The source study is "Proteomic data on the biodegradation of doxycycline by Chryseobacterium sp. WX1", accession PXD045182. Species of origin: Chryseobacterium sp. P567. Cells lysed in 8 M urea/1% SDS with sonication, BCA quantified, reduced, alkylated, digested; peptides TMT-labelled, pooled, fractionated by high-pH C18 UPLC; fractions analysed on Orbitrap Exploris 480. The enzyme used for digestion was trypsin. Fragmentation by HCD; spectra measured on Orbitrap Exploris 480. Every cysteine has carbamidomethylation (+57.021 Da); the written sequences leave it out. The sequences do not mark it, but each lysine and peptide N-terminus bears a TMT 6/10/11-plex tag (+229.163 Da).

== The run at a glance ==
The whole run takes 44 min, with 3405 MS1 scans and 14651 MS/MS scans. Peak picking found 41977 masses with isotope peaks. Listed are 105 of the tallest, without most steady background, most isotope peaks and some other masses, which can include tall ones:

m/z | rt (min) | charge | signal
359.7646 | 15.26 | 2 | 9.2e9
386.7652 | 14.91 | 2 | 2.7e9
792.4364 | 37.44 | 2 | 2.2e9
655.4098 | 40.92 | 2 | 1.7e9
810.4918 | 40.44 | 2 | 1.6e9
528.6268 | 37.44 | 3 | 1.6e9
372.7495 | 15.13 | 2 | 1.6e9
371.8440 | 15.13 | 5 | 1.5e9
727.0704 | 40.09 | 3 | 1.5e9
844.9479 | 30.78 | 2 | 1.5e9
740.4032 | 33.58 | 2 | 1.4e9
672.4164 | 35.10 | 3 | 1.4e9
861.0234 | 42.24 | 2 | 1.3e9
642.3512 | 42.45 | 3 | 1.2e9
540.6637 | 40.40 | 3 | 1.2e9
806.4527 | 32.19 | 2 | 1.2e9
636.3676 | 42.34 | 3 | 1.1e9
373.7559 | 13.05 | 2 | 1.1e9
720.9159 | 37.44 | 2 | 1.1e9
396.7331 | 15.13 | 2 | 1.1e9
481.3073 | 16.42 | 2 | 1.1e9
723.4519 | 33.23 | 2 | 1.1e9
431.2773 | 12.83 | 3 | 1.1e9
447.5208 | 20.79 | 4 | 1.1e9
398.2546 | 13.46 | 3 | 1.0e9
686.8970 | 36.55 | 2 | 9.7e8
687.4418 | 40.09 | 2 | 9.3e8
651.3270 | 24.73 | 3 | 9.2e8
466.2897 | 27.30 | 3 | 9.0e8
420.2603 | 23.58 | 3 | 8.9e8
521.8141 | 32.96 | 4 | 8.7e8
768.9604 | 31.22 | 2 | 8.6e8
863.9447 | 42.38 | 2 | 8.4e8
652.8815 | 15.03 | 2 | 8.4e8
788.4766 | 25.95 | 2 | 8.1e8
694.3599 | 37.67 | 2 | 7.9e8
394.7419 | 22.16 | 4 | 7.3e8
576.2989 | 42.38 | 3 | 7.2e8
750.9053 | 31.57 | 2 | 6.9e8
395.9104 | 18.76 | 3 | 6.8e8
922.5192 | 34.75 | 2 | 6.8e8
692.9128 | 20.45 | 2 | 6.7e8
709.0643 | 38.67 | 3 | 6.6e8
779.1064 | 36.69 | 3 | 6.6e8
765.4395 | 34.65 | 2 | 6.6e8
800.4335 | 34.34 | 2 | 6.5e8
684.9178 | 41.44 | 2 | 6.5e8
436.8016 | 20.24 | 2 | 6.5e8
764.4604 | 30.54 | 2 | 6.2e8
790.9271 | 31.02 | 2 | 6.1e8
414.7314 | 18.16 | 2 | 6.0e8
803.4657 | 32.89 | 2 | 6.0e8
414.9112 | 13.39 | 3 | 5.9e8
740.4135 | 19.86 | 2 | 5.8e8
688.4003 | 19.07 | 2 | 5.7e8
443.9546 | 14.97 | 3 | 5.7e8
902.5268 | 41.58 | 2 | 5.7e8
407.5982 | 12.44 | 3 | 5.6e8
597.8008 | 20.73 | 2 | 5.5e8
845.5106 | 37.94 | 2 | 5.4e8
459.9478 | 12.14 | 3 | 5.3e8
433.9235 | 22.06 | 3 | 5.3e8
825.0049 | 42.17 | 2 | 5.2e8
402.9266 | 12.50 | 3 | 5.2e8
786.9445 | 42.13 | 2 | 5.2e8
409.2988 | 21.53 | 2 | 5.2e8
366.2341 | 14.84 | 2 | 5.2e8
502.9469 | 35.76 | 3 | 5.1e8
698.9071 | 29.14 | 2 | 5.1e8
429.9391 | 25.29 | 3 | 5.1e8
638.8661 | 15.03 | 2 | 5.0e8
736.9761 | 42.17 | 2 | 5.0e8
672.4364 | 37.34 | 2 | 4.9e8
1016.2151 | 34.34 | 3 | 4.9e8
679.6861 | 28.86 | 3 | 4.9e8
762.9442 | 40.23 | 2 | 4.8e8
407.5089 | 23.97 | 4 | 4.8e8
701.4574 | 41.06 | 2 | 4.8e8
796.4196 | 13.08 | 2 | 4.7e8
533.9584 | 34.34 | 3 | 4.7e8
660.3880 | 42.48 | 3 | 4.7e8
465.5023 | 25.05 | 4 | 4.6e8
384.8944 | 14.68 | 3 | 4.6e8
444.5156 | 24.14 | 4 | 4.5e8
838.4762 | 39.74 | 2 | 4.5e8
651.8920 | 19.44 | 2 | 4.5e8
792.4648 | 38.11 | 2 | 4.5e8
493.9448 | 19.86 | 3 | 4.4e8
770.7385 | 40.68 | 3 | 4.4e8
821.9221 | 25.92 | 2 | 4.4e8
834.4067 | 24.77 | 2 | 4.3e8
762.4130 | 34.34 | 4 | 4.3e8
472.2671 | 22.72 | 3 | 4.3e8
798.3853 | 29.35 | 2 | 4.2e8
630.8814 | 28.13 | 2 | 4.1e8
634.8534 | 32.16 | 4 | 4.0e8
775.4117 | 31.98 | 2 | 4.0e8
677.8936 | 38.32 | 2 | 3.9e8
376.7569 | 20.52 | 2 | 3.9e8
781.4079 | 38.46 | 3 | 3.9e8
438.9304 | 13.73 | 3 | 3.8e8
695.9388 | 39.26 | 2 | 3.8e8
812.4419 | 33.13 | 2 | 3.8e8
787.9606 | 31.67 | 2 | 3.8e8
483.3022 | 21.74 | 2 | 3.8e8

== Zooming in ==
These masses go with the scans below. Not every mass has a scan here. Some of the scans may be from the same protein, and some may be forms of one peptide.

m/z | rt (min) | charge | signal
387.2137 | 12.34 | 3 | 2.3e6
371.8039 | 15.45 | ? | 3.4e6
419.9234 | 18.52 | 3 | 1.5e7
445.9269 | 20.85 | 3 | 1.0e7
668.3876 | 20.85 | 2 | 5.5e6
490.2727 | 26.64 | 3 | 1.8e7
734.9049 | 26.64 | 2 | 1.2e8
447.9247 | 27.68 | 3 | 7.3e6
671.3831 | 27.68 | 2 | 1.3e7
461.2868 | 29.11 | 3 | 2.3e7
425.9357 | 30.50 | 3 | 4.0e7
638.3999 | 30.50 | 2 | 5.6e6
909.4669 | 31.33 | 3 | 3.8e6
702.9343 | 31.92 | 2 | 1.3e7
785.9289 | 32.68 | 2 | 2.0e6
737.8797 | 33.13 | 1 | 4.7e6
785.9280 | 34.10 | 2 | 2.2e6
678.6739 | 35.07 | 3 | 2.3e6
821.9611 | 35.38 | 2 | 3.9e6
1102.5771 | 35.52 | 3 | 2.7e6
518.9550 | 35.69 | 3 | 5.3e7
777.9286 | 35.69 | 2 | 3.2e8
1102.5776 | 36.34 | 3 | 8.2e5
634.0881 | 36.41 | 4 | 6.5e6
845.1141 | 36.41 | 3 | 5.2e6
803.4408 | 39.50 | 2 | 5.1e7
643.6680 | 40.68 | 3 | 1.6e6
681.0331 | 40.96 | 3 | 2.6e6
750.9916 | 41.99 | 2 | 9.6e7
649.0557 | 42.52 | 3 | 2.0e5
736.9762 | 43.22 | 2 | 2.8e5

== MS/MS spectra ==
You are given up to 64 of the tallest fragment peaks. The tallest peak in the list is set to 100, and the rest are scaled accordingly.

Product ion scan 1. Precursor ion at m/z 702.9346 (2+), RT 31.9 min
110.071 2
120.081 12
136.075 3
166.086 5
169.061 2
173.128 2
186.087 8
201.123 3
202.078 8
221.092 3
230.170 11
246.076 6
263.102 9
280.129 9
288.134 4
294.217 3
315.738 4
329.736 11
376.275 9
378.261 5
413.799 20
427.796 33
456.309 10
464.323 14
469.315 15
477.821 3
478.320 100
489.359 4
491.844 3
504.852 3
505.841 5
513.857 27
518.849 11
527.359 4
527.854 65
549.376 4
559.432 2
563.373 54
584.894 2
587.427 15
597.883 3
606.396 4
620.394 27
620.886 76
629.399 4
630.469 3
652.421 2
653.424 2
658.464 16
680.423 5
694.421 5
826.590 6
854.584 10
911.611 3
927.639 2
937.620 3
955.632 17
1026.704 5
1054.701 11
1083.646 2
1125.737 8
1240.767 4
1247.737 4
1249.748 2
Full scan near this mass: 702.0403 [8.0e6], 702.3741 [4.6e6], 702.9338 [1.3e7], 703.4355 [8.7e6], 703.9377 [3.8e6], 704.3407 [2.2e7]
Peak assignments: [(166.086, "y1 +F"), (280.129, "y2 +N"), (587.427, "b1 +K"), (658.464, "b2 +A"), (854.584, "b4 +PV"), (427.796, "b4++"), (955.632, "b5 +T"), (478.320, "b5++"), (1054.701, "b6 +V"), (527.854, "b6++"), (1125.737, "b7 +A"), (563.373, "b7++"), (620.394, "b8++ +N"), (263.102, "y2-NH3"), (937.620, "b5-H2O"), (469.315, "b5-H2O++"), (518.849, "b6-H2O++"), (559.432, "a1"), (630.469, "a2"), (826.590, "a4"), (927.639, "a5"), (1026.704, "a6"), (694.421, "parent-NH3++"), (173.128, "int VT-CO"), (186.087, "int AN"), (201.123, "int VT"), (120.081, "Imm-F"), (230.170, "whole tag")]
Top candidate: KAPVTVANF
Confidence: 99%
From: peptidylprolyl isomerase (EU348_21225, A0A411DUA7, Chryseobacterium indologenes)

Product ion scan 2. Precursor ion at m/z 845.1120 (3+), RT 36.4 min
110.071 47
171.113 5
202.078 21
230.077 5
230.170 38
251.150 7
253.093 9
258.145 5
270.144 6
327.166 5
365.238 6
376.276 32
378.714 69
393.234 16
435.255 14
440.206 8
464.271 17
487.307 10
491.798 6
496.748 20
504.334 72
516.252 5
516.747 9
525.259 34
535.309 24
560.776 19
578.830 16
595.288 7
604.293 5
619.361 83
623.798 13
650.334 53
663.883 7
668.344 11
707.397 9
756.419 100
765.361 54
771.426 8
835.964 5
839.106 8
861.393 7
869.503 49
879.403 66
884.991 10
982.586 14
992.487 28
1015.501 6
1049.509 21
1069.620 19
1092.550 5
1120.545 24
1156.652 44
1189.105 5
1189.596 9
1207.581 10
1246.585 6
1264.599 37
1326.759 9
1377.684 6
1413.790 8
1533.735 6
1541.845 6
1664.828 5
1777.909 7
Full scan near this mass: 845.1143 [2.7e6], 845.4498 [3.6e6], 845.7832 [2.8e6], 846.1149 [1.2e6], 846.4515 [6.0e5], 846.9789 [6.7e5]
Peak assignments: [(376.276, "y1 +K"), (504.334, "y2 +Q"), (619.361, "y3 +D"), (756.419, "y4 +H"), (378.714, "y4++"), (869.503, "y5 +L"), (435.255, "y5++"), (982.586, "y6 +L"), (491.798, "y6++"), (1069.620, "y7 +S"), (1156.652, "y8 +S"), (578.830, "y8++"), (1326.759, "y10 +GI"), (663.883, "y10++"), (1413.790, "y11 +S"), (707.397, "y11++"), (1541.845, "y13 +GA"), (771.426, "y13++"), (884.991, "y15++ +NL"), (393.234, "b1 +Y"), (464.271, "b2 +A"), (535.309, "b3 +A"), (650.334, "b4 +D"), (765.361, "b5 +N(deam)"), (879.403, "b6 +N"), (992.487, "b7 +L"), (1049.509, "b8 +G"), (1120.545, "b9 +A"), (1207.581, "b10 +S"), (1264.599, "b11 +G"), (1377.684, "b12 +I"), (1664.828, "b15 +SSL"), (1777.909, "b16 +L"), (1015.501, "b18++ +HD"), (487.307, "y2-NH3"), (861.393, "b6-H2O"), (1246.585, "b11-H2O"), (1533.735, "b14-H2O"), (365.238, "a1"), (1092.550, "a9"), (839.106, "parent-H2O+++"), (171.113, "int LG"), (230.077, "int N(deam)N"), (251.150, "int LH"), (253.093, "int HD"), (258.145, "int SGI"), (110.071, "Imm-H"), (230.170, "whole tag")]
Top candidate: YAADN(deam)NLGASGISSLLHDQK
Confidence: 99%
From: a variant or close relative of DUF937 domain-containing protein (EG352_21835, A0AAD1DWT8, Chryseobacterium indologenes)

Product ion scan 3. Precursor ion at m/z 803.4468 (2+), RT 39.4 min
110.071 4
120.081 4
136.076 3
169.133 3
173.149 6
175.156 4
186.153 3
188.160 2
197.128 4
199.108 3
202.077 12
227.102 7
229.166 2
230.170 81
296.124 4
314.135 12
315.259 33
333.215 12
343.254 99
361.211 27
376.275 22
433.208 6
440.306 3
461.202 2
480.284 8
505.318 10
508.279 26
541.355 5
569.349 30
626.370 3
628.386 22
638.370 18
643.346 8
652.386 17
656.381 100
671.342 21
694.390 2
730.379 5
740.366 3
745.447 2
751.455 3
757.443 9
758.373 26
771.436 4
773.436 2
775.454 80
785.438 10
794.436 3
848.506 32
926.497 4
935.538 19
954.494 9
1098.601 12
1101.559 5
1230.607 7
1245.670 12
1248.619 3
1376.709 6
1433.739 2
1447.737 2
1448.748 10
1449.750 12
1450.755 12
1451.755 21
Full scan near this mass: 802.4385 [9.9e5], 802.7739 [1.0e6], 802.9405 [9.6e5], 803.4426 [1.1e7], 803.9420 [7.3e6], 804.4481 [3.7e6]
Peak assignments: [(376.275, "y1 +K"), (505.318, "y2 +E"), (652.386, "y3 +F"), (751.455, "y4 +V"), (848.506, "y5 +P"), (935.538, "y6 +S"), (1098.601, "y7 +Y"), (1245.670, "y8 +F"), (361.211, "b1 +M"), (508.279, "b2 +F"), (671.342, "b3 +Y"), (758.373, "b4 +S"), (954.494, "b6 +PV"), (1101.559, "b7 +F"), (1230.607, "b8 +E"), (740.366, "b4-H2O"), (333.215, "a1"), (480.284, "a2"), (643.346, "a3"), (730.379, "a4"), (926.497, "a6"), (794.436, "parent-H2O++"), (120.081, "Imm-F"), (136.076, "Imm-Y"), (230.170, "whole tag")]
Top candidate: MFYSPVFEK
Confidence: 90%
From: LysM peptidoglycan-binding domain-containing protein (EU348_17210, A0A411DU55, Chryseobacterium indologenes)

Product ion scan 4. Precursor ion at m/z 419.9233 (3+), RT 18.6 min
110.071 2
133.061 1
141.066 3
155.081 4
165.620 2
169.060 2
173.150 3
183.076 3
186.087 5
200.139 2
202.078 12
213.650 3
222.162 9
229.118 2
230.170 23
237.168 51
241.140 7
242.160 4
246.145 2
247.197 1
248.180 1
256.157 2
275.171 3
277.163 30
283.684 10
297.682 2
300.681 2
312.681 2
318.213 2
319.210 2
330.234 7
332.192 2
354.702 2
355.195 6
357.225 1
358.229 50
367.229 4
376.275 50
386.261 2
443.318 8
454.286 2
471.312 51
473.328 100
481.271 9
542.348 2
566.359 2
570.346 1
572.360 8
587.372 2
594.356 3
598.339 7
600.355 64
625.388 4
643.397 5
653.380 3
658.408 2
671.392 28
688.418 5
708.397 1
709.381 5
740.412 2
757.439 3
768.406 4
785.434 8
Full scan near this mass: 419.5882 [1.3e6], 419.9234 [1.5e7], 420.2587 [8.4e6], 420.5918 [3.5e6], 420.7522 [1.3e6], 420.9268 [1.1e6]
Peak assignments: [(376.275, "y1 +K"), (473.328, "y2 +P"), (237.168, "y2++"), (587.372, "y3 +N"), (658.408, "y4 +A"), (358.229, "b1 +Q"), (471.312, "b2 +I"), (600.355, "b3 +E"), (671.392, "b4 +A"), (785.434, "b5 +N"), (570.346, "y3-NH3"), (454.286, "b2-NH3"), (653.380, "b4-H2O"), (768.406, "b5-NH3"), (330.234, "a1"), (443.318, "a2"), (572.360, "a3"), (643.397, "a4"), (757.439, "a5"), (186.087, "int AN"), (230.170, "whole tag")]
Top candidate: QIEANPK
Confidence: 99%
From: Tetratricopeptide repeat protein (EG352_04805, A0AAD1DUA5, Chryseobacterium indologenes)

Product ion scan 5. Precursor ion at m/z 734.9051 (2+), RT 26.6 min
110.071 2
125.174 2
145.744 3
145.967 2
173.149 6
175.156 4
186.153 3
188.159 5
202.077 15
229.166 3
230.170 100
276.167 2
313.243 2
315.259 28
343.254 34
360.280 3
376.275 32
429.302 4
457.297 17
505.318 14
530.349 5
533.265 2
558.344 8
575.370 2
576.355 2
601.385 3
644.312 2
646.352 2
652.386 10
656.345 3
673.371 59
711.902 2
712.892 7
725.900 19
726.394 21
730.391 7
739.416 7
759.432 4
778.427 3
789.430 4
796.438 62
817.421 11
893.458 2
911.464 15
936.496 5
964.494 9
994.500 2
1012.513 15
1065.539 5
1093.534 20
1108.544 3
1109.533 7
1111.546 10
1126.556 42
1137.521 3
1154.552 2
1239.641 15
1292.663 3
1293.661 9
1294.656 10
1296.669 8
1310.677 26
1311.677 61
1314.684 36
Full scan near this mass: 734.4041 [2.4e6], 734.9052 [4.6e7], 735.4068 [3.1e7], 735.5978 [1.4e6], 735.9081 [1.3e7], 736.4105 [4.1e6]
Peak assignments: [(376.275, "y1 +K"), (505.318, "y2 +E"), (652.386, "y3 +F"), (739.416, "y4 +S"), (796.438, "y5 +G"), (911.464, "y6 +D"), (1012.513, "y7 +T"), (1126.556, "y8 +N"), (343.254, "b1 +I"), (457.297, "b2 +N"), (558.344, "b3 +T"), (673.371, "b4 +D"), (730.391, "b5 +G"), (817.421, "b6 +S"), (964.494, "b7 +F"), (1093.534, "b8 +E"), (778.427, "y5-H2O"), (893.458, "y6-H2O"), (994.500, "y7-H2O"), (1108.544, "y8-H2O"), (1109.533, "y8-NH3"), (656.345, "b4-NH3"), (315.259, "a1"), (429.302, "a2"), (530.349, "a3"), (789.430, "a6"), (936.496, "a7"), (1065.539, "a8"), (725.900, "parent-H2O++"), (726.394, "parent-NH3++"), (230.170, "whole tag")]
Top candidate: INTDGSFEK
Confidence: 99%
From: LysM peptidoglycan-binding domain-containing protein (EU348_17210, A0A411DU55, Chryseobacterium indologenes)

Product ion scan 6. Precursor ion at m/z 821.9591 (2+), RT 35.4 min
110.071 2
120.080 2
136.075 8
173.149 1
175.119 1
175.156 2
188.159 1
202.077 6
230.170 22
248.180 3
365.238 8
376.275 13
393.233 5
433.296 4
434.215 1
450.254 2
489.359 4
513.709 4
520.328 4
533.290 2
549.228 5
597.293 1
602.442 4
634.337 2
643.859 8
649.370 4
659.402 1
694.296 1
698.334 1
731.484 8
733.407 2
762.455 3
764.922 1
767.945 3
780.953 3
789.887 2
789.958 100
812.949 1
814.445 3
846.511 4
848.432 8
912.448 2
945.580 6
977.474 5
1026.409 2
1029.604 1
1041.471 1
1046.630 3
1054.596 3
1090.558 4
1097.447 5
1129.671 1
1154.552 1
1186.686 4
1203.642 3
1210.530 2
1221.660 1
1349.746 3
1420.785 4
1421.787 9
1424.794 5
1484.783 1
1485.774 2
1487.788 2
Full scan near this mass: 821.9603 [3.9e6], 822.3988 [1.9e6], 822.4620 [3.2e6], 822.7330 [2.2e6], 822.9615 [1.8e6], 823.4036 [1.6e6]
Peak assignments: [(376.275, "y1 +K"), (489.359, "y2 +L"), (602.442, "y3 +L"), (731.484, "y4 +E"), (846.511, "y5 +D"), (945.580, "y6 +V"), (1046.630, "y7 +T"), (393.233, "b1 +Y"), (450.254, "b2 +G"), (597.293, "b3 +M(ox)"), (698.334, "b4 +T"), (1041.471, "b7 +VDE"), (1154.552, "b8 +L"), (1029.604, "y7-NH3"), (1129.671, "y8-CH4SO"), (1186.686, "y9-CH4SO"), (533.290, "b3-CH4SO"), (634.337, "b4-CH4SO"), (733.407, "b5-CH4SO"), (848.432, "b6-CH4SO"), (977.474, "b7-CH4SO"), (1090.558, "b8-CH4SO"), (1203.642, "b9-CH4SO"), (365.238, "a1"), (789.958, "parent-CH4SO++"), (812.949, "parent-H2O++"), (136.075, "Imm-Y"), (230.170, "whole tag")]
Top candidate: YGM(ox)TVDELLK
Confidence: 99%
From: LysM peptidoglycan-binding domain-containing protein (EU348_17210, A0A411DU55, Chryseobacterium indologenes)

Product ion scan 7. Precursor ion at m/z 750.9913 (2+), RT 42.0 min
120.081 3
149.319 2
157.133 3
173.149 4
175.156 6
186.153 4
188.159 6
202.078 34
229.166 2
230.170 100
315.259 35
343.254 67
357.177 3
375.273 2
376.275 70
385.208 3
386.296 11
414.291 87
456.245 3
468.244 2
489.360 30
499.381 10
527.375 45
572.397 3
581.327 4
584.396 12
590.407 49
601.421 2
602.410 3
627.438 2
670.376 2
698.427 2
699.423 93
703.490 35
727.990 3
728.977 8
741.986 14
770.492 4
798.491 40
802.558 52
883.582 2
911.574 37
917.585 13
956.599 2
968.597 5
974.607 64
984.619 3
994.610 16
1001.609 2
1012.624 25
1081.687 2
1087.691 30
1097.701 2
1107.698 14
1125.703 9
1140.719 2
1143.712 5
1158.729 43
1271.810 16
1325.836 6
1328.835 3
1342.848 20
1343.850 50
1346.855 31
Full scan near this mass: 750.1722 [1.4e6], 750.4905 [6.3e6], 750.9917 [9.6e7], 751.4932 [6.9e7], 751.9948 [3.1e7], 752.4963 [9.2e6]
Peak assignments: [(376.275, "y1 +K"), (489.360, "y2 +I"), (590.407, "y3 +T"), (703.490, "y4 +L"), (802.558, "y5 +V"), (917.585, "y6 +D"), (974.607, "y7 +G"), (1087.691, "y8 +I"), (1158.729, "y9 +A"), (343.254, "b1 +L"), (414.291, "b2 +A"), (527.375, "b3 +I"), (584.396, "b4 +G"), (699.423, "b5 +D"), (798.491, "b6 +V"), (911.574, "b7 +L"), (1012.624, "b8 +T"), (1125.703, "b9 +I"), (572.397, "y3-H2O"), (956.599, "y7-H2O"), (1140.719, "y9-H2O"), (994.610, "b8-H2O"), (1107.698, "b9-H2O"), (315.259, "a1"), (386.296, "a2"), (499.381, "a3"), (770.492, "a6"), (883.582, "a7"), (741.986, "parent-H2O++"), (357.177, "int AIGD"), (385.208, "int IGDV"), (230.170, "whole tag")]
Top candidate: LAIGDVLTIK
Confidence: 99%
From: LysM peptidoglycan-binding domain-containing protein (EU348_17210, A0A411DU55, Chryseobacterium indologenes)

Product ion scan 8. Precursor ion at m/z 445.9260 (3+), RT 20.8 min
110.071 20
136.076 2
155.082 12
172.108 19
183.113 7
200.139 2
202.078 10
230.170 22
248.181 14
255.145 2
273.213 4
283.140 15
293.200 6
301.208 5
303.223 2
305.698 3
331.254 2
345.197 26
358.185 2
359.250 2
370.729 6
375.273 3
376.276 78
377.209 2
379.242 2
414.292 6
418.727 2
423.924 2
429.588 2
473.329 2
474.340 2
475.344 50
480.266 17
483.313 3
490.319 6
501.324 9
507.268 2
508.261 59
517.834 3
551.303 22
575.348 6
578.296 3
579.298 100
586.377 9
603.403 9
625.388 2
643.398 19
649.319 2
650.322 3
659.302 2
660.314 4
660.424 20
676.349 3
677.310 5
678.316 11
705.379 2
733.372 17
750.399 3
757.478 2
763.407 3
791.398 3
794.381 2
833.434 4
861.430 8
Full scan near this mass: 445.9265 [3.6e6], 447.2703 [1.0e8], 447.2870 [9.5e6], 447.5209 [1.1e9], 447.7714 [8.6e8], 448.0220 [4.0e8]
Peak assignments: [(376.276, "y1 +K"), (475.344, "y2 +V"), (603.403, "y3 +Q"), (660.424, "y4 +G"), (757.478, "y5 +P"), (379.242, "y5++"), (345.197, "b1 +D"), (508.261, "b2 +Y"), (579.298, "b3 +A"), (676.349, "b4 +P"), (733.372, "b5 +G"), (861.430, "b6 +Q"), (359.250, "y1-NH3"), (586.377, "y3-NH3"), (643.398, "y4-NH3"), (370.729, "y5-NH3++"), (480.266, "a2"), (551.303, "a3"), (705.379, "a5"), (833.434, "a6"), (155.082, "int PG"), (283.140, "int PGQ"), (136.076, "Imm-Y"), (230.170, "whole tag")]
Top candidate: DYAPGQVK
Confidence: 99%
From: Quinol oxidase subunit 4 (EG352_04125, A0A5R9PT97, Chryseobacterium indologenes)

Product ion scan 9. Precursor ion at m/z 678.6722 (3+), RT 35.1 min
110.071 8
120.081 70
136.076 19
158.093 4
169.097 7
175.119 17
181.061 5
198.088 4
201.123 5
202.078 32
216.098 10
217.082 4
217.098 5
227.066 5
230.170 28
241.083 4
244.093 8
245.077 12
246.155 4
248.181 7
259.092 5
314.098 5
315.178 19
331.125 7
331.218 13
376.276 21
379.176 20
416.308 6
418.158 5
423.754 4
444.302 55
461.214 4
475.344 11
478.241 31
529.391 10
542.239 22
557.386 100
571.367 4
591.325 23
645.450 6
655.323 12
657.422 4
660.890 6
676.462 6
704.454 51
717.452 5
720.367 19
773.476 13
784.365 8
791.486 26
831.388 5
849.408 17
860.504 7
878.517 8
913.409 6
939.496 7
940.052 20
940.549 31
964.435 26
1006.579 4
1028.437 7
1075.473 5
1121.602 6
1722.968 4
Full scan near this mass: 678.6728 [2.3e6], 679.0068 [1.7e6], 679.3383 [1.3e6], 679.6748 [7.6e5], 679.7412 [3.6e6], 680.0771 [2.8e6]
Peak assignments: [(175.119, "y1 +R"), (379.176, "y3 +GM(ox)"), (542.239, "y4 +Y"), (655.323, "y5 +L"), (784.365, "y6 +E"), (913.409, "y7 +E"), (1028.437, "y8 +D"), (331.218, "b1 +T"), (444.302, "b2 +L"), (557.386, "b3 +I"), (704.454, "b4 +F"), (791.486, "b5 +S"), (878.517, "b6 +S"), (1006.579, "b7 +Q"), (1121.602, "b8 +D"), (158.093, "y1-NH3"), (315.178, "y3-CH4SO"), (478.241, "y4-CH4SO"), (591.325, "y5-CH4SO"), (720.367, "y6-CH4SO"), (849.408, "y7-CH4SO"), (964.435, "y8-CH4SO"), (773.476, "b5-H2O"), (860.504, "b6-H2O"), (416.308, "a2"), (529.391, "a3"), (676.462, "a4"), (198.088, "int SQ-H2O"), (216.098, "int SQ"), (217.082, "int DE-CO"), (227.066, "int DE-H2O"), (241.083, "int EE-H2O"), (244.093, "int QD"), (245.077, "int DE"), (259.092, "int EE"), (331.125, "int SQD"), (418.158, "int SSQD"), (120.081, "Imm-F"), (136.076, "Imm-Y"), (230.170, "whole tag")]
Top candidate: TLIFSSQDEELYGM(ox)R
Confidence: 99%
From: LuxR family transcriptional regulator (AOB46_01775, A0A0N0IY32, Chryseobacterium indologenes)

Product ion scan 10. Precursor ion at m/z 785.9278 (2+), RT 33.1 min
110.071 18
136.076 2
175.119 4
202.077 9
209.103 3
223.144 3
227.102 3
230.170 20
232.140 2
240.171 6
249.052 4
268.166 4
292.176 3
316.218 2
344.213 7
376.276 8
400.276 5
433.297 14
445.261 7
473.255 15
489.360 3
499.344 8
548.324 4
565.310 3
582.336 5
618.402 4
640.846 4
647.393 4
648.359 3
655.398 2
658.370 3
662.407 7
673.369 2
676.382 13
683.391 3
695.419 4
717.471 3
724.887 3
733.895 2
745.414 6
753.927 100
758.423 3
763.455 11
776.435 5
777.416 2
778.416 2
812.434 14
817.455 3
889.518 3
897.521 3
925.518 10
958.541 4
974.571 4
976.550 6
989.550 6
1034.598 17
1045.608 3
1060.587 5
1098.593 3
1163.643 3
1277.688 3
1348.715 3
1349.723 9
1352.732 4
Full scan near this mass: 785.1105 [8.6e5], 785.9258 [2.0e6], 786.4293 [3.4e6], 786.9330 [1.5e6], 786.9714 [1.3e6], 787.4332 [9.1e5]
Peak assignments: [(175.119, "y1 +R"), (232.140, "y2 +G"), (1098.593, "y10"), (344.213, "b1 +N"), (473.255, "b2 +E"), (683.391, "b4 +PI"), (812.434, "b5 +E"), (925.518, "b6 +I"), (582.336, "y6-CH4SO"), (695.419, "y7-CH4SO"), (1034.598, "y10-CH4SO"), (1163.643, "y11-CH4SO"), (316.218, "a1"), (445.261, "a2"), (655.398, "a4"), (897.521, "a6"), (753.927, "parent-CH4SO++"), (777.416, "parent-NH3++"), (230.170, "whole tag")]
Top candidate: NEPIEIPIGM(ox)GR
Confidence: 99%
From: peptidylprolyl isomerase (EU348_21225, A0A411DUA7, Chryseobacterium indologenes)

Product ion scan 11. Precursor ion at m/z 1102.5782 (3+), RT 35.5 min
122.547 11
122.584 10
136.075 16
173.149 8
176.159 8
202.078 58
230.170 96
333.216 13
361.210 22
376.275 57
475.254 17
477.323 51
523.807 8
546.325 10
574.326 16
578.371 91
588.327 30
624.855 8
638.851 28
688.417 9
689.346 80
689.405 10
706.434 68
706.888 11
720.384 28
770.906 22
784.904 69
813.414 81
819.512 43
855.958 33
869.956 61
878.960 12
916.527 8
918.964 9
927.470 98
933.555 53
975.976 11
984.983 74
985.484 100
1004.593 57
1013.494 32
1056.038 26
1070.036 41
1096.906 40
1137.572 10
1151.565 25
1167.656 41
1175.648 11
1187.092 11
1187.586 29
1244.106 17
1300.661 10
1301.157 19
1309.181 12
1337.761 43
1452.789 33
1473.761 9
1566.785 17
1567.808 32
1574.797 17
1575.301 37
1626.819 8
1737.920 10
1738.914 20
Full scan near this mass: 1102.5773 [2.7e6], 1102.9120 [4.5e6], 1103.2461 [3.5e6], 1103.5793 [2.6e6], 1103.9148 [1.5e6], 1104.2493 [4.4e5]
Peak assignments: [(376.275, "y1 +K"), (477.323, "y2 +T"), (578.371, "y3 +T"), (706.434, "y4 +Q"), (819.512, "y5 +L"), (933.555, "y6 +N"), (1004.593, "y7 +A"), (1167.656, "y8 +Y"), (1337.761, "y10 +GL"), (1452.789, "y11 +D"), (1567.808, "y12 +N(deam)"), (1737.920, "y14 +GL"), (1309.181, "y19++"), (361.210, "b1 +M"), (475.254, "b2 +N"), (574.326, "b3 +V"), (689.346, "b4 +D"), (523.807, "b5++ +K"), (1175.648, "b6 +E"), (588.327, "b6++"), (638.851, "b7++ +T"), (720.384, "b8++ +Y"), (784.904, "b9++ +E"), (813.414, "b10++ +G"), (1738.914, "b11 +L"), (869.956, "b11++"), (927.470, "b12++ +N(deam)"), (984.983, "b13++ +D"), (1013.494, "b14++ +G"), (1070.036, "b15++ +L"), (1151.565, "b16++ +Y"), (1187.092, "b17++ +A"), (1244.106, "b18++ +N"), (688.417, "y4-H2O"), (689.405, "y4-NH3"), (916.527, "y6-NH3"), (918.964, "b12-NH3++"), (975.976, "b13-H2O++"), (333.216, "a1"), (546.325, "a3"), (1096.906, "parent-NH3+++"), (136.075, "Imm-Y"), (230.170, "whole tag"), (985.484, "b13++ M+1"), (1187.586, "b17++ M+1")]
Top candidate: MNVDKETYEGLN(deam)DGLYANLQTTK
Confidence: 99%
From: peptidylprolyl isomerase (EU348_21225, A0A411DUA7, Chryseobacterium indologenes)

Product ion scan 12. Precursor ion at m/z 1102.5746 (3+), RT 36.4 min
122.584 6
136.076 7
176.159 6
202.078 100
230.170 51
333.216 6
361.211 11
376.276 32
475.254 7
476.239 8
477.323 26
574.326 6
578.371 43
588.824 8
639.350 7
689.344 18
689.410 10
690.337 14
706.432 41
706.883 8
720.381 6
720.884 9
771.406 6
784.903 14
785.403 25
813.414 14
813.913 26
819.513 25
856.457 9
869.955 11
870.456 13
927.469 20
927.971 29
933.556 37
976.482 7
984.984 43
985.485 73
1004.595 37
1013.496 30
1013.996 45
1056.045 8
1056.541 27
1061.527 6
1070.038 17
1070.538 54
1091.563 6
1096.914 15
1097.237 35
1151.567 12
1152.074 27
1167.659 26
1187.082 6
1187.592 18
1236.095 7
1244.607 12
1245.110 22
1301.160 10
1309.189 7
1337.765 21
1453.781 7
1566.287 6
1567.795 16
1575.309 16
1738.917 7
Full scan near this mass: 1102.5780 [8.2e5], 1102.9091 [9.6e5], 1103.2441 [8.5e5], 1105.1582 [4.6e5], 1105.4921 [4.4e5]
Same precursor as scan 11. Shared peaks include scan 11's y3, y4, y5, y6, y7, y8, y10 and y19++.
Peak assignments: [(376.276, "y1 +K"), (477.323, "y2 +T"), (578.371, "y3 +T"), (706.432, "y4 +Q"), (819.513, "y5 +L"), (933.556, "y6 +N"), (1004.595, "y7 +A"), (1167.659, "y8 +Y"), (1337.765, "y10 +GL"), (1309.189, "y19++"), (361.211, "b1 +M"), (475.254, "b2 +N"), (574.326, "b3 +V"), (689.344, "b4 +D"), (720.381, "b8++"), (784.903, "b9++ +E"), (813.414, "b10++ +G"), (1738.917, "b11 +L"), (869.955, "b11++"), (927.469, "b12++ +N(deam)"), (984.984, "b13++ +D"), (1013.496, "b14++ +G"), (1070.038, "b15++ +L"), (1151.567, "b16++ +Y"), (1187.082, "b17++ +A"), (689.410, "y4-NH3"), (1061.527, "b15-NH3++"), (333.216, "a1"), (136.076, "Imm-Y"), (230.170, "whole tag"), (720.884, "b8++ M+1"), (785.403, "b9++ M+1"), (813.913, "b10++ M+1"), (870.456, "b11++ M+1"), (927.971, "b12++ M+1"), (985.485, "b13++ M+1"), (1013.996, "b14++ M+1"), (1152.074, "b16++ M+1")]
Top candidate: MNVDKETYEGLN(deam)DGLYANLQTTK
Confidence: 95%
From: peptidylprolyl isomerase (EU348_21225, A0A411DUA7, Chryseobacterium indologenes)

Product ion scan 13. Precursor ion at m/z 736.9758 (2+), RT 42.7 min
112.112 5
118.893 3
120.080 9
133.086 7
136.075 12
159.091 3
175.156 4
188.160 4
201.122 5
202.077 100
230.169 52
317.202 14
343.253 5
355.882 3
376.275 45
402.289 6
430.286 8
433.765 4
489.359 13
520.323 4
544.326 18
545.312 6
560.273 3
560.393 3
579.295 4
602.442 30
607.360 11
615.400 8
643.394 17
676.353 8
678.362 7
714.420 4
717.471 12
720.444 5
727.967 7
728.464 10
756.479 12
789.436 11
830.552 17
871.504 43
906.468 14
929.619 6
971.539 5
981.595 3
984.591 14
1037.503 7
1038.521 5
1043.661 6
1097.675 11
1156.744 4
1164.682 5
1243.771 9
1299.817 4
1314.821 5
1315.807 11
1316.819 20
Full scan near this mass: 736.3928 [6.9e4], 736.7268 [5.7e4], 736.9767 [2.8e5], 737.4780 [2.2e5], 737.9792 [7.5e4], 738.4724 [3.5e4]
Peak assignments: [(376.275, "y1 +K"), (489.359, "y2 +I"), (602.442, "y3 +L"), (717.471, "y4 +D"), (830.552, "y5 +I"), (929.619, "y6 +V"), (1043.661, "y7 +N"), (1156.744, "y8 +L"), (317.202, "b1 +S"), (430.286, "b2 +L"), (544.326, "b3 +N"), (643.394, "b4 +V"), (756.479, "b5 +I"), (871.504, "b6 +D"), (984.591, "b7 +L"), (1097.675, "b8 +I"), (402.289, "a2"), (615.400, "a4"), (727.967, "parent-H2O++"), (728.464, "parent-NH3++"), (230.169, "whole tag")]
Top candidate: SLNVIDLIK
Confidence: 99%
From: DUF937 domain-containing protein (EG352_21835, A0AAD1DWT8, Chryseobacterium indologenes)

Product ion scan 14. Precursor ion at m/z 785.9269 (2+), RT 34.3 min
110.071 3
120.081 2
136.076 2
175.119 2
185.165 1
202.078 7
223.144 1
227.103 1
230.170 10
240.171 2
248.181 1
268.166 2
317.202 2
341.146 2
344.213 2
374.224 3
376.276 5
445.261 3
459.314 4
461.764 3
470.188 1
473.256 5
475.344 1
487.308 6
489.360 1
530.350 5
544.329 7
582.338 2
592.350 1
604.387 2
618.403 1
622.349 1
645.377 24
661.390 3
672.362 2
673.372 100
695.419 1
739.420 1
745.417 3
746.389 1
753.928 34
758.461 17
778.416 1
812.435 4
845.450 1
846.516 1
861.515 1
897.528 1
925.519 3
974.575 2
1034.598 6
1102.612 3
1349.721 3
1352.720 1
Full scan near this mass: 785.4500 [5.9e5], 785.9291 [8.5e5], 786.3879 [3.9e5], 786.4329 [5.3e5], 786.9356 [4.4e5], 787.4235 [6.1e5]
The same precursor as scan 10. The peaks in common include that scan's b1, b2, b5, b6 and y1.
Peak assignments: [(175.119, "y1 +R"), (344.213, "b1 +N"), (473.256, "b2 +E"), (812.435, "b5 +PIE"), (925.519, "b6 +I"), (582.338, "y6-CH4SO"), (695.419, "y7-CH4SO"), (1034.598, "y10-CH4SO"), (445.261, "a2"), (897.528, "a6"), (753.928, "parent-CH4SO++"), (230.170, "whole tag")]
Top candidate: NEPIEIPIGM(ox)GR
Confidence: 90%
From: peptidylprolyl isomerase (EU348_21225, A0A411DUA7, Chryseobacterium indologenes)

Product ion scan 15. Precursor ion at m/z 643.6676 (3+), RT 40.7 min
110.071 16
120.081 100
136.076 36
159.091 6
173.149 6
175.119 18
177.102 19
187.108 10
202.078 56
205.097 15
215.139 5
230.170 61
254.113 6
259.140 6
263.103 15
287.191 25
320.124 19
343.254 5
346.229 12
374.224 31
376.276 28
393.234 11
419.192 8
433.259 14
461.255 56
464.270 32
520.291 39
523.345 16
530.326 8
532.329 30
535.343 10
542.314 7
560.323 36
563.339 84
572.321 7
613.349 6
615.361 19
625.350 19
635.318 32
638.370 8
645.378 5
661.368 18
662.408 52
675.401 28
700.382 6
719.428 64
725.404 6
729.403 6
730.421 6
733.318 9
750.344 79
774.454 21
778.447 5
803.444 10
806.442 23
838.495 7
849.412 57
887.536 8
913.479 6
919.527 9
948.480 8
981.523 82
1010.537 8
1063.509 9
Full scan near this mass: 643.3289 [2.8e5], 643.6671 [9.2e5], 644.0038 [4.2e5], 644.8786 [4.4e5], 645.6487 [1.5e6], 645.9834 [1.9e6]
Peak assignments: [(175.119, "y1 +R"), (520.291, "y4 +MLT"), (635.318, "y5 +D"), (750.344, "y6 +N(deam)"), (849.412, "y7 +V"), (948.480, "y8 +V"), (1063.509, "y9 +D"), (393.234, "b1 +Y"), (464.270, "b2 +A"), (563.339, "b3 +V"), (662.408, "b4 +V"), (719.428, "b5 +G"), (981.523, "b7 +FD"), (259.140, "y2-NH3"), (733.318, "y6-NH3"), (535.343, "a3"), (177.102, "int GF-CO"), (205.097, "int GF"), (215.139, "int LT"), (263.103, "int FD"), (320.124, "int GFD"), (419.192, "int VGFD"), (120.081, "Imm-F"), (136.076, "Imm-Y"), (230.170, "whole tag")]
Top candidate: YAVVGFDVVN(deam)DMLTR
Confidence: 90%
From: a variant or close relative of LysM peptidoglycan-binding domain-containing protein (EU348_17210, A0A411DU55, Chryseobacterium indologenes)

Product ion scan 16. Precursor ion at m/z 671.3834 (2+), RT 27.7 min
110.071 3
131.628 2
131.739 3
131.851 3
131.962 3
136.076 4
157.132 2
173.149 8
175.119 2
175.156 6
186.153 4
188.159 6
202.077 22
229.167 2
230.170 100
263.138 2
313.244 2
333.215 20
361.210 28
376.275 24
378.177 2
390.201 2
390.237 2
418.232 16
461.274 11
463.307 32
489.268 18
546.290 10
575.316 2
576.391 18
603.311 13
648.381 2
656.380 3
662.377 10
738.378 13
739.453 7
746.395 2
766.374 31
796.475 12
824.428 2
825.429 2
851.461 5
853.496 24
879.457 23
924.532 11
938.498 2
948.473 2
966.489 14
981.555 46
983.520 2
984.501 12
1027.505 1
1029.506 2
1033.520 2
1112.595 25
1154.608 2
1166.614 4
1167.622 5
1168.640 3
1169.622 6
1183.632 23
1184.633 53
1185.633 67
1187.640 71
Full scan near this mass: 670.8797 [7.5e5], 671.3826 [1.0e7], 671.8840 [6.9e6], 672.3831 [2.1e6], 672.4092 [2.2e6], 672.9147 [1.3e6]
Peak assignments: [(376.275, "y1 +K"), (463.307, "y2 +S"), (576.391, "y3 +L"), (739.453, "y4 +Y"), (796.475, "y5 +G"), (853.496, "y6 +G"), (924.532, "y7 +A"), (981.555, "y8 +G"), (361.210, "b1 +M"), (418.232, "b2 +G"), (489.268, "b3 +A"), (546.290, "b4 +G"), (603.311, "b5 +G"), (766.374, "b6 +Y"), (879.457, "b7 +L"), (966.489, "b8 +S"), (948.473, "b8-H2O"), (333.215, "a1"), (390.237, "a2"), (461.274, "a3"), (575.316, "a5"), (738.378, "a6"), (851.461, "a7"), (938.498, "a8"), (662.377, "parent-H2O++"), (136.076, "Imm-Y"), (230.170, "whole tag")]
Top candidate: MGAGGYLSK
Confidence: 99%
From: LuxR family transcriptional regulator (AOB46_01775, A0A0N0IY32, Chryseobacterium indologenes)

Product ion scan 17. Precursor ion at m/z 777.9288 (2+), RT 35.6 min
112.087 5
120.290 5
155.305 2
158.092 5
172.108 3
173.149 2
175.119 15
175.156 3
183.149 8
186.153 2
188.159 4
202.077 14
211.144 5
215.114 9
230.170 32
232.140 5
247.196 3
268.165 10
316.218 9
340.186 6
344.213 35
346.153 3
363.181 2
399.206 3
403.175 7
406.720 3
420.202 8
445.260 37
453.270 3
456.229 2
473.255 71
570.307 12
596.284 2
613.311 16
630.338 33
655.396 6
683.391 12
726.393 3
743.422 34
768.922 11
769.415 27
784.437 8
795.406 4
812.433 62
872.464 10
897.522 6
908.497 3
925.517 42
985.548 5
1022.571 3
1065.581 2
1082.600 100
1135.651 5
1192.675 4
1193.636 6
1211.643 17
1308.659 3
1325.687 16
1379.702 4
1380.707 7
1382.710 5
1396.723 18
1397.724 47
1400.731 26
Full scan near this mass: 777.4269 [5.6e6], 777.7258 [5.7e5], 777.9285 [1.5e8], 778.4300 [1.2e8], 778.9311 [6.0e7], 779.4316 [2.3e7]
Against scan 14, this peptide measures about 16.00 Da lighter. Recurring here: that scan's b1, b2, b5, b6 and y1.
Peak assignments: [(175.119, "y1 +R"), (232.140, "y2 +G"), (363.181, "y3 +M"), (420.202, "y4 +G"), (630.338, "y6 +PI"), (743.422, "y7 +I"), (872.464, "y8 +E"), (985.548, "y9 +I"), (1082.600, "y10 +P"), (1211.643, "y11 +E"), (344.213, "b1 +N"), (473.255, "b2 +E"), (570.307, "b3 +P"), (683.391, "b4 +I"), (812.433, "b5 +E"), (925.517, "b6 +I"), (1022.571, "b7 +P"), (1135.651, "b8 +I"), (1192.675, "b9 +G"), (158.092, "y1-NH3"), (215.114, "y2-NH3"), (346.153, "y3-NH3"), (403.175, "y4-NH3"), (613.311, "y6-NH3"), (726.393, "y7-NH3"), (1065.581, "y10-NH3"), (1193.636, "y11-H2O"), (456.229, "b2-NH3"), (795.406, "b5-NH3"), (908.497, "b6-NH3"), (316.218, "a1"), (445.260, "a2"), (655.396, "a4"), (784.437, "a5"), (897.522, "a6"), (768.922, "parent-H2O++"), (769.415, "parent-NH3++"), (183.149, "int PI-CO"), (211.144, "int PI"), (268.165, "int PIG"), (340.186, "int EPI"), (399.206, "int PIGM"), (453.270, "int PIEI"), (112.087, "Imm-R-NH3"), (230.170, "whole tag")]
Top candidate: NEPIEIPIGMGR
Confidence: 99%
From: peptidylprolyl isomerase (EU348_21225, A0A411DUA7, Chryseobacterium indologenes)

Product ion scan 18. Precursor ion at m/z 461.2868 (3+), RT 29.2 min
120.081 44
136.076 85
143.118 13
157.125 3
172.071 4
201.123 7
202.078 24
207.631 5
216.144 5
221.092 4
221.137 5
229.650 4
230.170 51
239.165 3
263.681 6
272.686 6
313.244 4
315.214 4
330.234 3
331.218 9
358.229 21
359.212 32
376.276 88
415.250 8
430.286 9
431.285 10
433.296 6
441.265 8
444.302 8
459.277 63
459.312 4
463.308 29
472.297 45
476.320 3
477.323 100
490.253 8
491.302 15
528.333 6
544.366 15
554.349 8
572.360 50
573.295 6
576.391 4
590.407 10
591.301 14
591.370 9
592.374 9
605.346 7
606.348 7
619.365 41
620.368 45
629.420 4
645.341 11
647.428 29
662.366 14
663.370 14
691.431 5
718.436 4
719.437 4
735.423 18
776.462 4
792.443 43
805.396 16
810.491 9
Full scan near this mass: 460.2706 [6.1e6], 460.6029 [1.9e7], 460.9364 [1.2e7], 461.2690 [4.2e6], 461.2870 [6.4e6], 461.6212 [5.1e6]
Peak assignments: [(376.276, "y1 +K"), (477.323, "y2 +T"), (239.165, "y2++"), (590.407, "y3 +I"), (647.428, "y4 +G"), (810.491, "y5 +Y"), (358.229, "b1 +Q"), (459.277, "b2 +T"), (572.360, "b3 +I"), (735.423, "b4 +Y"), (792.443, "b5 +G"), (459.312, "y2-H2O"), (629.420, "y4-H2O"), (315.214, "y4-H2O++"), (441.265, "b2-H2O"), (554.349, "b3-H2O"), (330.234, "a1"), (431.285, "a2"), (544.366, "a3"), (221.092, "int YG"), (136.076, "Imm-Y"), (230.170, "whole tag")]
Top candidate: QTIYGITK
Confidence: 99%
From: LysM peptidoglycan-binding domain-containing protein (EU348_17210, A0A411DU55, Chryseobacterium indologenes)

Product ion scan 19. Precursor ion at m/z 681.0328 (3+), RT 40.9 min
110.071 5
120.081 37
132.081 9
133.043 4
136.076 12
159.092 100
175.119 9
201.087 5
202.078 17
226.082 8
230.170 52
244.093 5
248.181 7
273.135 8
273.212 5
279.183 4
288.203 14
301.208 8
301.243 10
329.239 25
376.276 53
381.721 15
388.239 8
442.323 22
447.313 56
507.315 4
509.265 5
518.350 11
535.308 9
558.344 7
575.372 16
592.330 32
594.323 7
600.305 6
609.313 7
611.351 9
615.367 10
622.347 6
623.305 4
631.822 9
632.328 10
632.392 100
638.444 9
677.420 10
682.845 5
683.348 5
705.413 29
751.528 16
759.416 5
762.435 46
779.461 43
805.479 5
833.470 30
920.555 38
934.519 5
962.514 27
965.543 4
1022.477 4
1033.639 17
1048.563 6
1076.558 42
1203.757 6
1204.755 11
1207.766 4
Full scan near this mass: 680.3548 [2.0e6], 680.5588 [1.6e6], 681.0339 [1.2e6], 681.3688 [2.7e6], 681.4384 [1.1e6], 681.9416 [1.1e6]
Peak assignments: [(376.276, "y1 +K"), (447.313, "y2 +A"), (575.372, "y3 +Q"), (632.392, "y4 +G"), (779.461, "y5 +F"), (965.543, "y6 +W"), (301.208, "b1 +A"), (388.239, "b2 +S"), (535.308, "b3 +F"), (592.330, "b4 +G"), (705.413, "b5 +L"), (762.435, "b6 +G"), (833.470, "b7 +A"), (962.514, "b8 +E"), (1076.558, "b9 +N"), (558.344, "y3-NH3"), (615.367, "y4-NH3"), (381.721, "y5-NH3++"), (631.822, "y9-NH3++"), (273.212, "a1"), (507.315, "a3"), (677.420, "a5"), (805.479, "a7"), (934.519, "a8"), (1048.563, "a9"), (201.087, "int AE"), (226.082, "int EN-H2O"), (244.093, "int EN"), (120.081, "Imm-F"), (159.092, "Imm-W"), (230.170, "whole tag"), (632.328, "y9-NH3++ M+1")]
Top candidate: ASFGLGAENWFGQAK
Confidence: 99%
From: DUF937 domain-containing protein (EG352_21835, A0AAD1DWT8, Chryseobacterium indologenes)

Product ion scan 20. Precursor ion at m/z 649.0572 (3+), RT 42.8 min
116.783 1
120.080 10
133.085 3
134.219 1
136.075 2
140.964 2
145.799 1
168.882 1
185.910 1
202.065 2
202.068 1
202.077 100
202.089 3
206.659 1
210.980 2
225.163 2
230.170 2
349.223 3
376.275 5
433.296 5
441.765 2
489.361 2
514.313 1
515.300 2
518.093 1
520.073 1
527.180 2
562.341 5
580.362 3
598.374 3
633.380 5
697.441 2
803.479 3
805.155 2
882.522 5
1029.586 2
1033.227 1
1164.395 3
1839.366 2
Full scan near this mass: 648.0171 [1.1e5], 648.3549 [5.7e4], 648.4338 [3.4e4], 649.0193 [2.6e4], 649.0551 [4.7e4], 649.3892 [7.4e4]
Peak assignments: [(376.275, "y1 +K"), (433.296, "y2 +G"), (562.341, "y3 +E"), (633.380, "y4 +A"), (803.479, "y6 +GL"), (598.374, "b4"), (697.441, "b5 +V"), (882.522, "b7 +AN"), (1029.586, "b8 +F"), (580.362, "b4-H2O"), (120.080, "Imm-F"), (230.170, "whole tag")]
Top candidate: APVTVANFIGLAEGK
Confidence: 99%
From: peptidylprolyl isomerase (EU348_21225, A0A411DUA7, Chryseobacterium indologenes)

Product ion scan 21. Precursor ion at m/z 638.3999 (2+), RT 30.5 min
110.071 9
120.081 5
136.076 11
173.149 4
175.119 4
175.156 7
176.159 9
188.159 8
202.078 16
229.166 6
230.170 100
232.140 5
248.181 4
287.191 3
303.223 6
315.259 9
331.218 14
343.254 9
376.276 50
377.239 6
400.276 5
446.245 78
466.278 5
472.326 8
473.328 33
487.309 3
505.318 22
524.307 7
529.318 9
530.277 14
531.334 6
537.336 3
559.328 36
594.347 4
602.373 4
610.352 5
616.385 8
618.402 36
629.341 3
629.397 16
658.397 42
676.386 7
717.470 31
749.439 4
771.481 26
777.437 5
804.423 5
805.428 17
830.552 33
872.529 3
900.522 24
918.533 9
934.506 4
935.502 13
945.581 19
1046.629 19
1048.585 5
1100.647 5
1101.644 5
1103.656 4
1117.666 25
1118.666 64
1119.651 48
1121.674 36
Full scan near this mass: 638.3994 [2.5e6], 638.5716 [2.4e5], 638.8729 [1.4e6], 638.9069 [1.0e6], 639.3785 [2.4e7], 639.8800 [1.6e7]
Peak assignments: [(376.276, "y1 +K"), (505.318, "y2 +E"), (618.402, "y3 +L"), (717.470, "y4 +V"), (830.552, "y5 +I"), (945.581, "y6 +D"), (331.218, "b1 +T"), (446.245, "b2 +D"), (559.328, "b3 +I"), (658.397, "b4 +V"), (771.481, "b5 +L"), (900.522, "b6 +E"), (487.309, "y2-H2O"), (303.223, "a1"), (531.334, "a3"), (872.529, "a6"), (629.397, "parent-H2O++"), (230.170, "whole tag")]
Top candidate: TDIVLEK
Confidence: 99%
From: peptidylprolyl isomerase (EU348_21225, A0A411DUA7, Chryseobacterium indologenes)

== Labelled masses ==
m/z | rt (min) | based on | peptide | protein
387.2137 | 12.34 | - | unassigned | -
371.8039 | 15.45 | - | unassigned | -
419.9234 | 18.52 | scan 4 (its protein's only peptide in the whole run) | QIEANPK | Tetratricopeptide repeat protein (A0AAD1DUA5) (rests on one peptide)
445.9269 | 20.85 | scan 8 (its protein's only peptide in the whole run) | DYAPGQVK | Quinol oxidase subunit 4 (A0A5R9PT97) (rests on one peptide)
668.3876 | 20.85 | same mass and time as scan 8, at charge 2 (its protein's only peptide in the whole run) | DYAPGQVK | Quinol oxidase subunit 4 (A0A5R9PT97) (rests on one peptide)
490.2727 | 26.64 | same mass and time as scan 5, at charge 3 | INTDGSFEK | LysM peptidoglycan-binding domain-containing protein (A0A411DU55)
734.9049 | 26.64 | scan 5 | INTDGSFEK | LysM peptidoglycan-binding domain-containing protein (A0A411DU55)
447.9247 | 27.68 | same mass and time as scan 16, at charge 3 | MGAGGYLSK | LuxR family transcriptional regulator (A0A0N0IY32)
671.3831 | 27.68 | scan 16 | MGAGGYLSK | LuxR family transcriptional regulator (A0A0N0IY32)
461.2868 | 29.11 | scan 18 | QTIYGITK | LysM peptidoglycan-binding domain-containing protein (A0A411DU55)
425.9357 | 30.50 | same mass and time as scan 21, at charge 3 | TDIVLEK | peptidylprolyl isomerase (A0A411DUA7)
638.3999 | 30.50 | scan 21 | TDIVLEK | peptidylprolyl isomerase (A0A411DUA7)
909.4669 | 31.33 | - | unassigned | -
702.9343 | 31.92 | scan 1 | KAPVTVANF | peptidylprolyl isomerase (A0A411DUA7)
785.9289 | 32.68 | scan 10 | NEPIEIPIGM(ox)GR | peptidylprolyl isomerase (A0A411DUA7)
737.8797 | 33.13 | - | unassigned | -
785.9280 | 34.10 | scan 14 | NEPIEIPIGM(ox)GR | peptidylprolyl isomerase (A0A411DUA7)
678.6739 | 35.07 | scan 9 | TLIFSSQDEELYGM(ox)R | LuxR family transcriptional regulator (A0A0N0IY32)
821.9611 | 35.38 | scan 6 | YGM(ox)TVDELLK | LysM peptidoglycan-binding domain-containing protein (A0A411DU55)
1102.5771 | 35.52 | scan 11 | MNVDKETYEGLN(deam)DGLYANLQTTK | peptidylprolyl isomerase (A0A411DUA7)
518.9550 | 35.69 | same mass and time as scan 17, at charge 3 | NEPIEIPIGMGR | peptidylprolyl isomerase (A0A411DUA7)
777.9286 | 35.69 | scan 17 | NEPIEIPIGMGR | peptidylprolyl isomerase (A0A411DUA7)
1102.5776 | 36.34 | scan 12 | MNVDKETYEGLN(deam)DGLYANLQTTK | peptidylprolyl isomerase (A0A411DUA7)
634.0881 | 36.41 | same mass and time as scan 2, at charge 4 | YAADN(deam)NLGASGISSLLHDQK | a variant or close relative of DUF937 domain-containing protein (A0AAD1DWT8)
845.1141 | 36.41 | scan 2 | YAADN(deam)NLGASGISSLLHDQK | a variant or close relative of DUF937 domain-containing protein (A0AAD1DWT8)
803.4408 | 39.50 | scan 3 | MFYSPVFEK | LysM peptidoglycan-binding domain-containing protein (A0A411DU55)
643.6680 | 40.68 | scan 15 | YAVVGFDVVN(deam)DMLTR | a variant or close relative of LysM peptidoglycan-binding domain-containing protein (A0A411DU55)
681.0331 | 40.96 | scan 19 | ASFGLGAENWFGQAK | DUF937 domain-containing protein (A0AAD1DWT8)
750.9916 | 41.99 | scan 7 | LAIGDVLTIK | LysM peptidoglycan-binding domain-containing protein (A0A411DU55)
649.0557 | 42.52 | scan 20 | APVTVANFIGLAEGK | peptidylprolyl isomerase (A0A411DUA7)
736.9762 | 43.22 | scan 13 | SLNVIDLIK | DUF937 domain-containing protein (A0AAD1DWT8)

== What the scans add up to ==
- Scans 1, 10, 11, 12, 14, 17, 20 and 21: 5 peptides of peptidylprolyl isomerase (EU348_21225, A0A411DUA7, Chryseobacterium indologenes). These scans cover residues 10-32, 43-58, 174-180 and 290-301 of its 354 residues.
- Scans 2, 13 and 19: 3 peptides of DUF937 domain-containing protein (EG352_21835, A0AAD1DWT8, Chryseobacterium indologenes) or of its close relatives.
- Scans 3, 5, 6, 7, 15 and 18: 6 peptides of LysM peptidoglycan-binding domain-containing protein (EU348_17210, A0A411DU55, Chryseobacterium indologenes) or of its close relatives.
- Scans 9 and 16: 2 peptides of LuxR family transcriptional regulator (AOB46_01775, A0A0N0IY32, Chryseobacterium indologenes). These scans cover residues 83-97 and 101-109 of its 214 residues.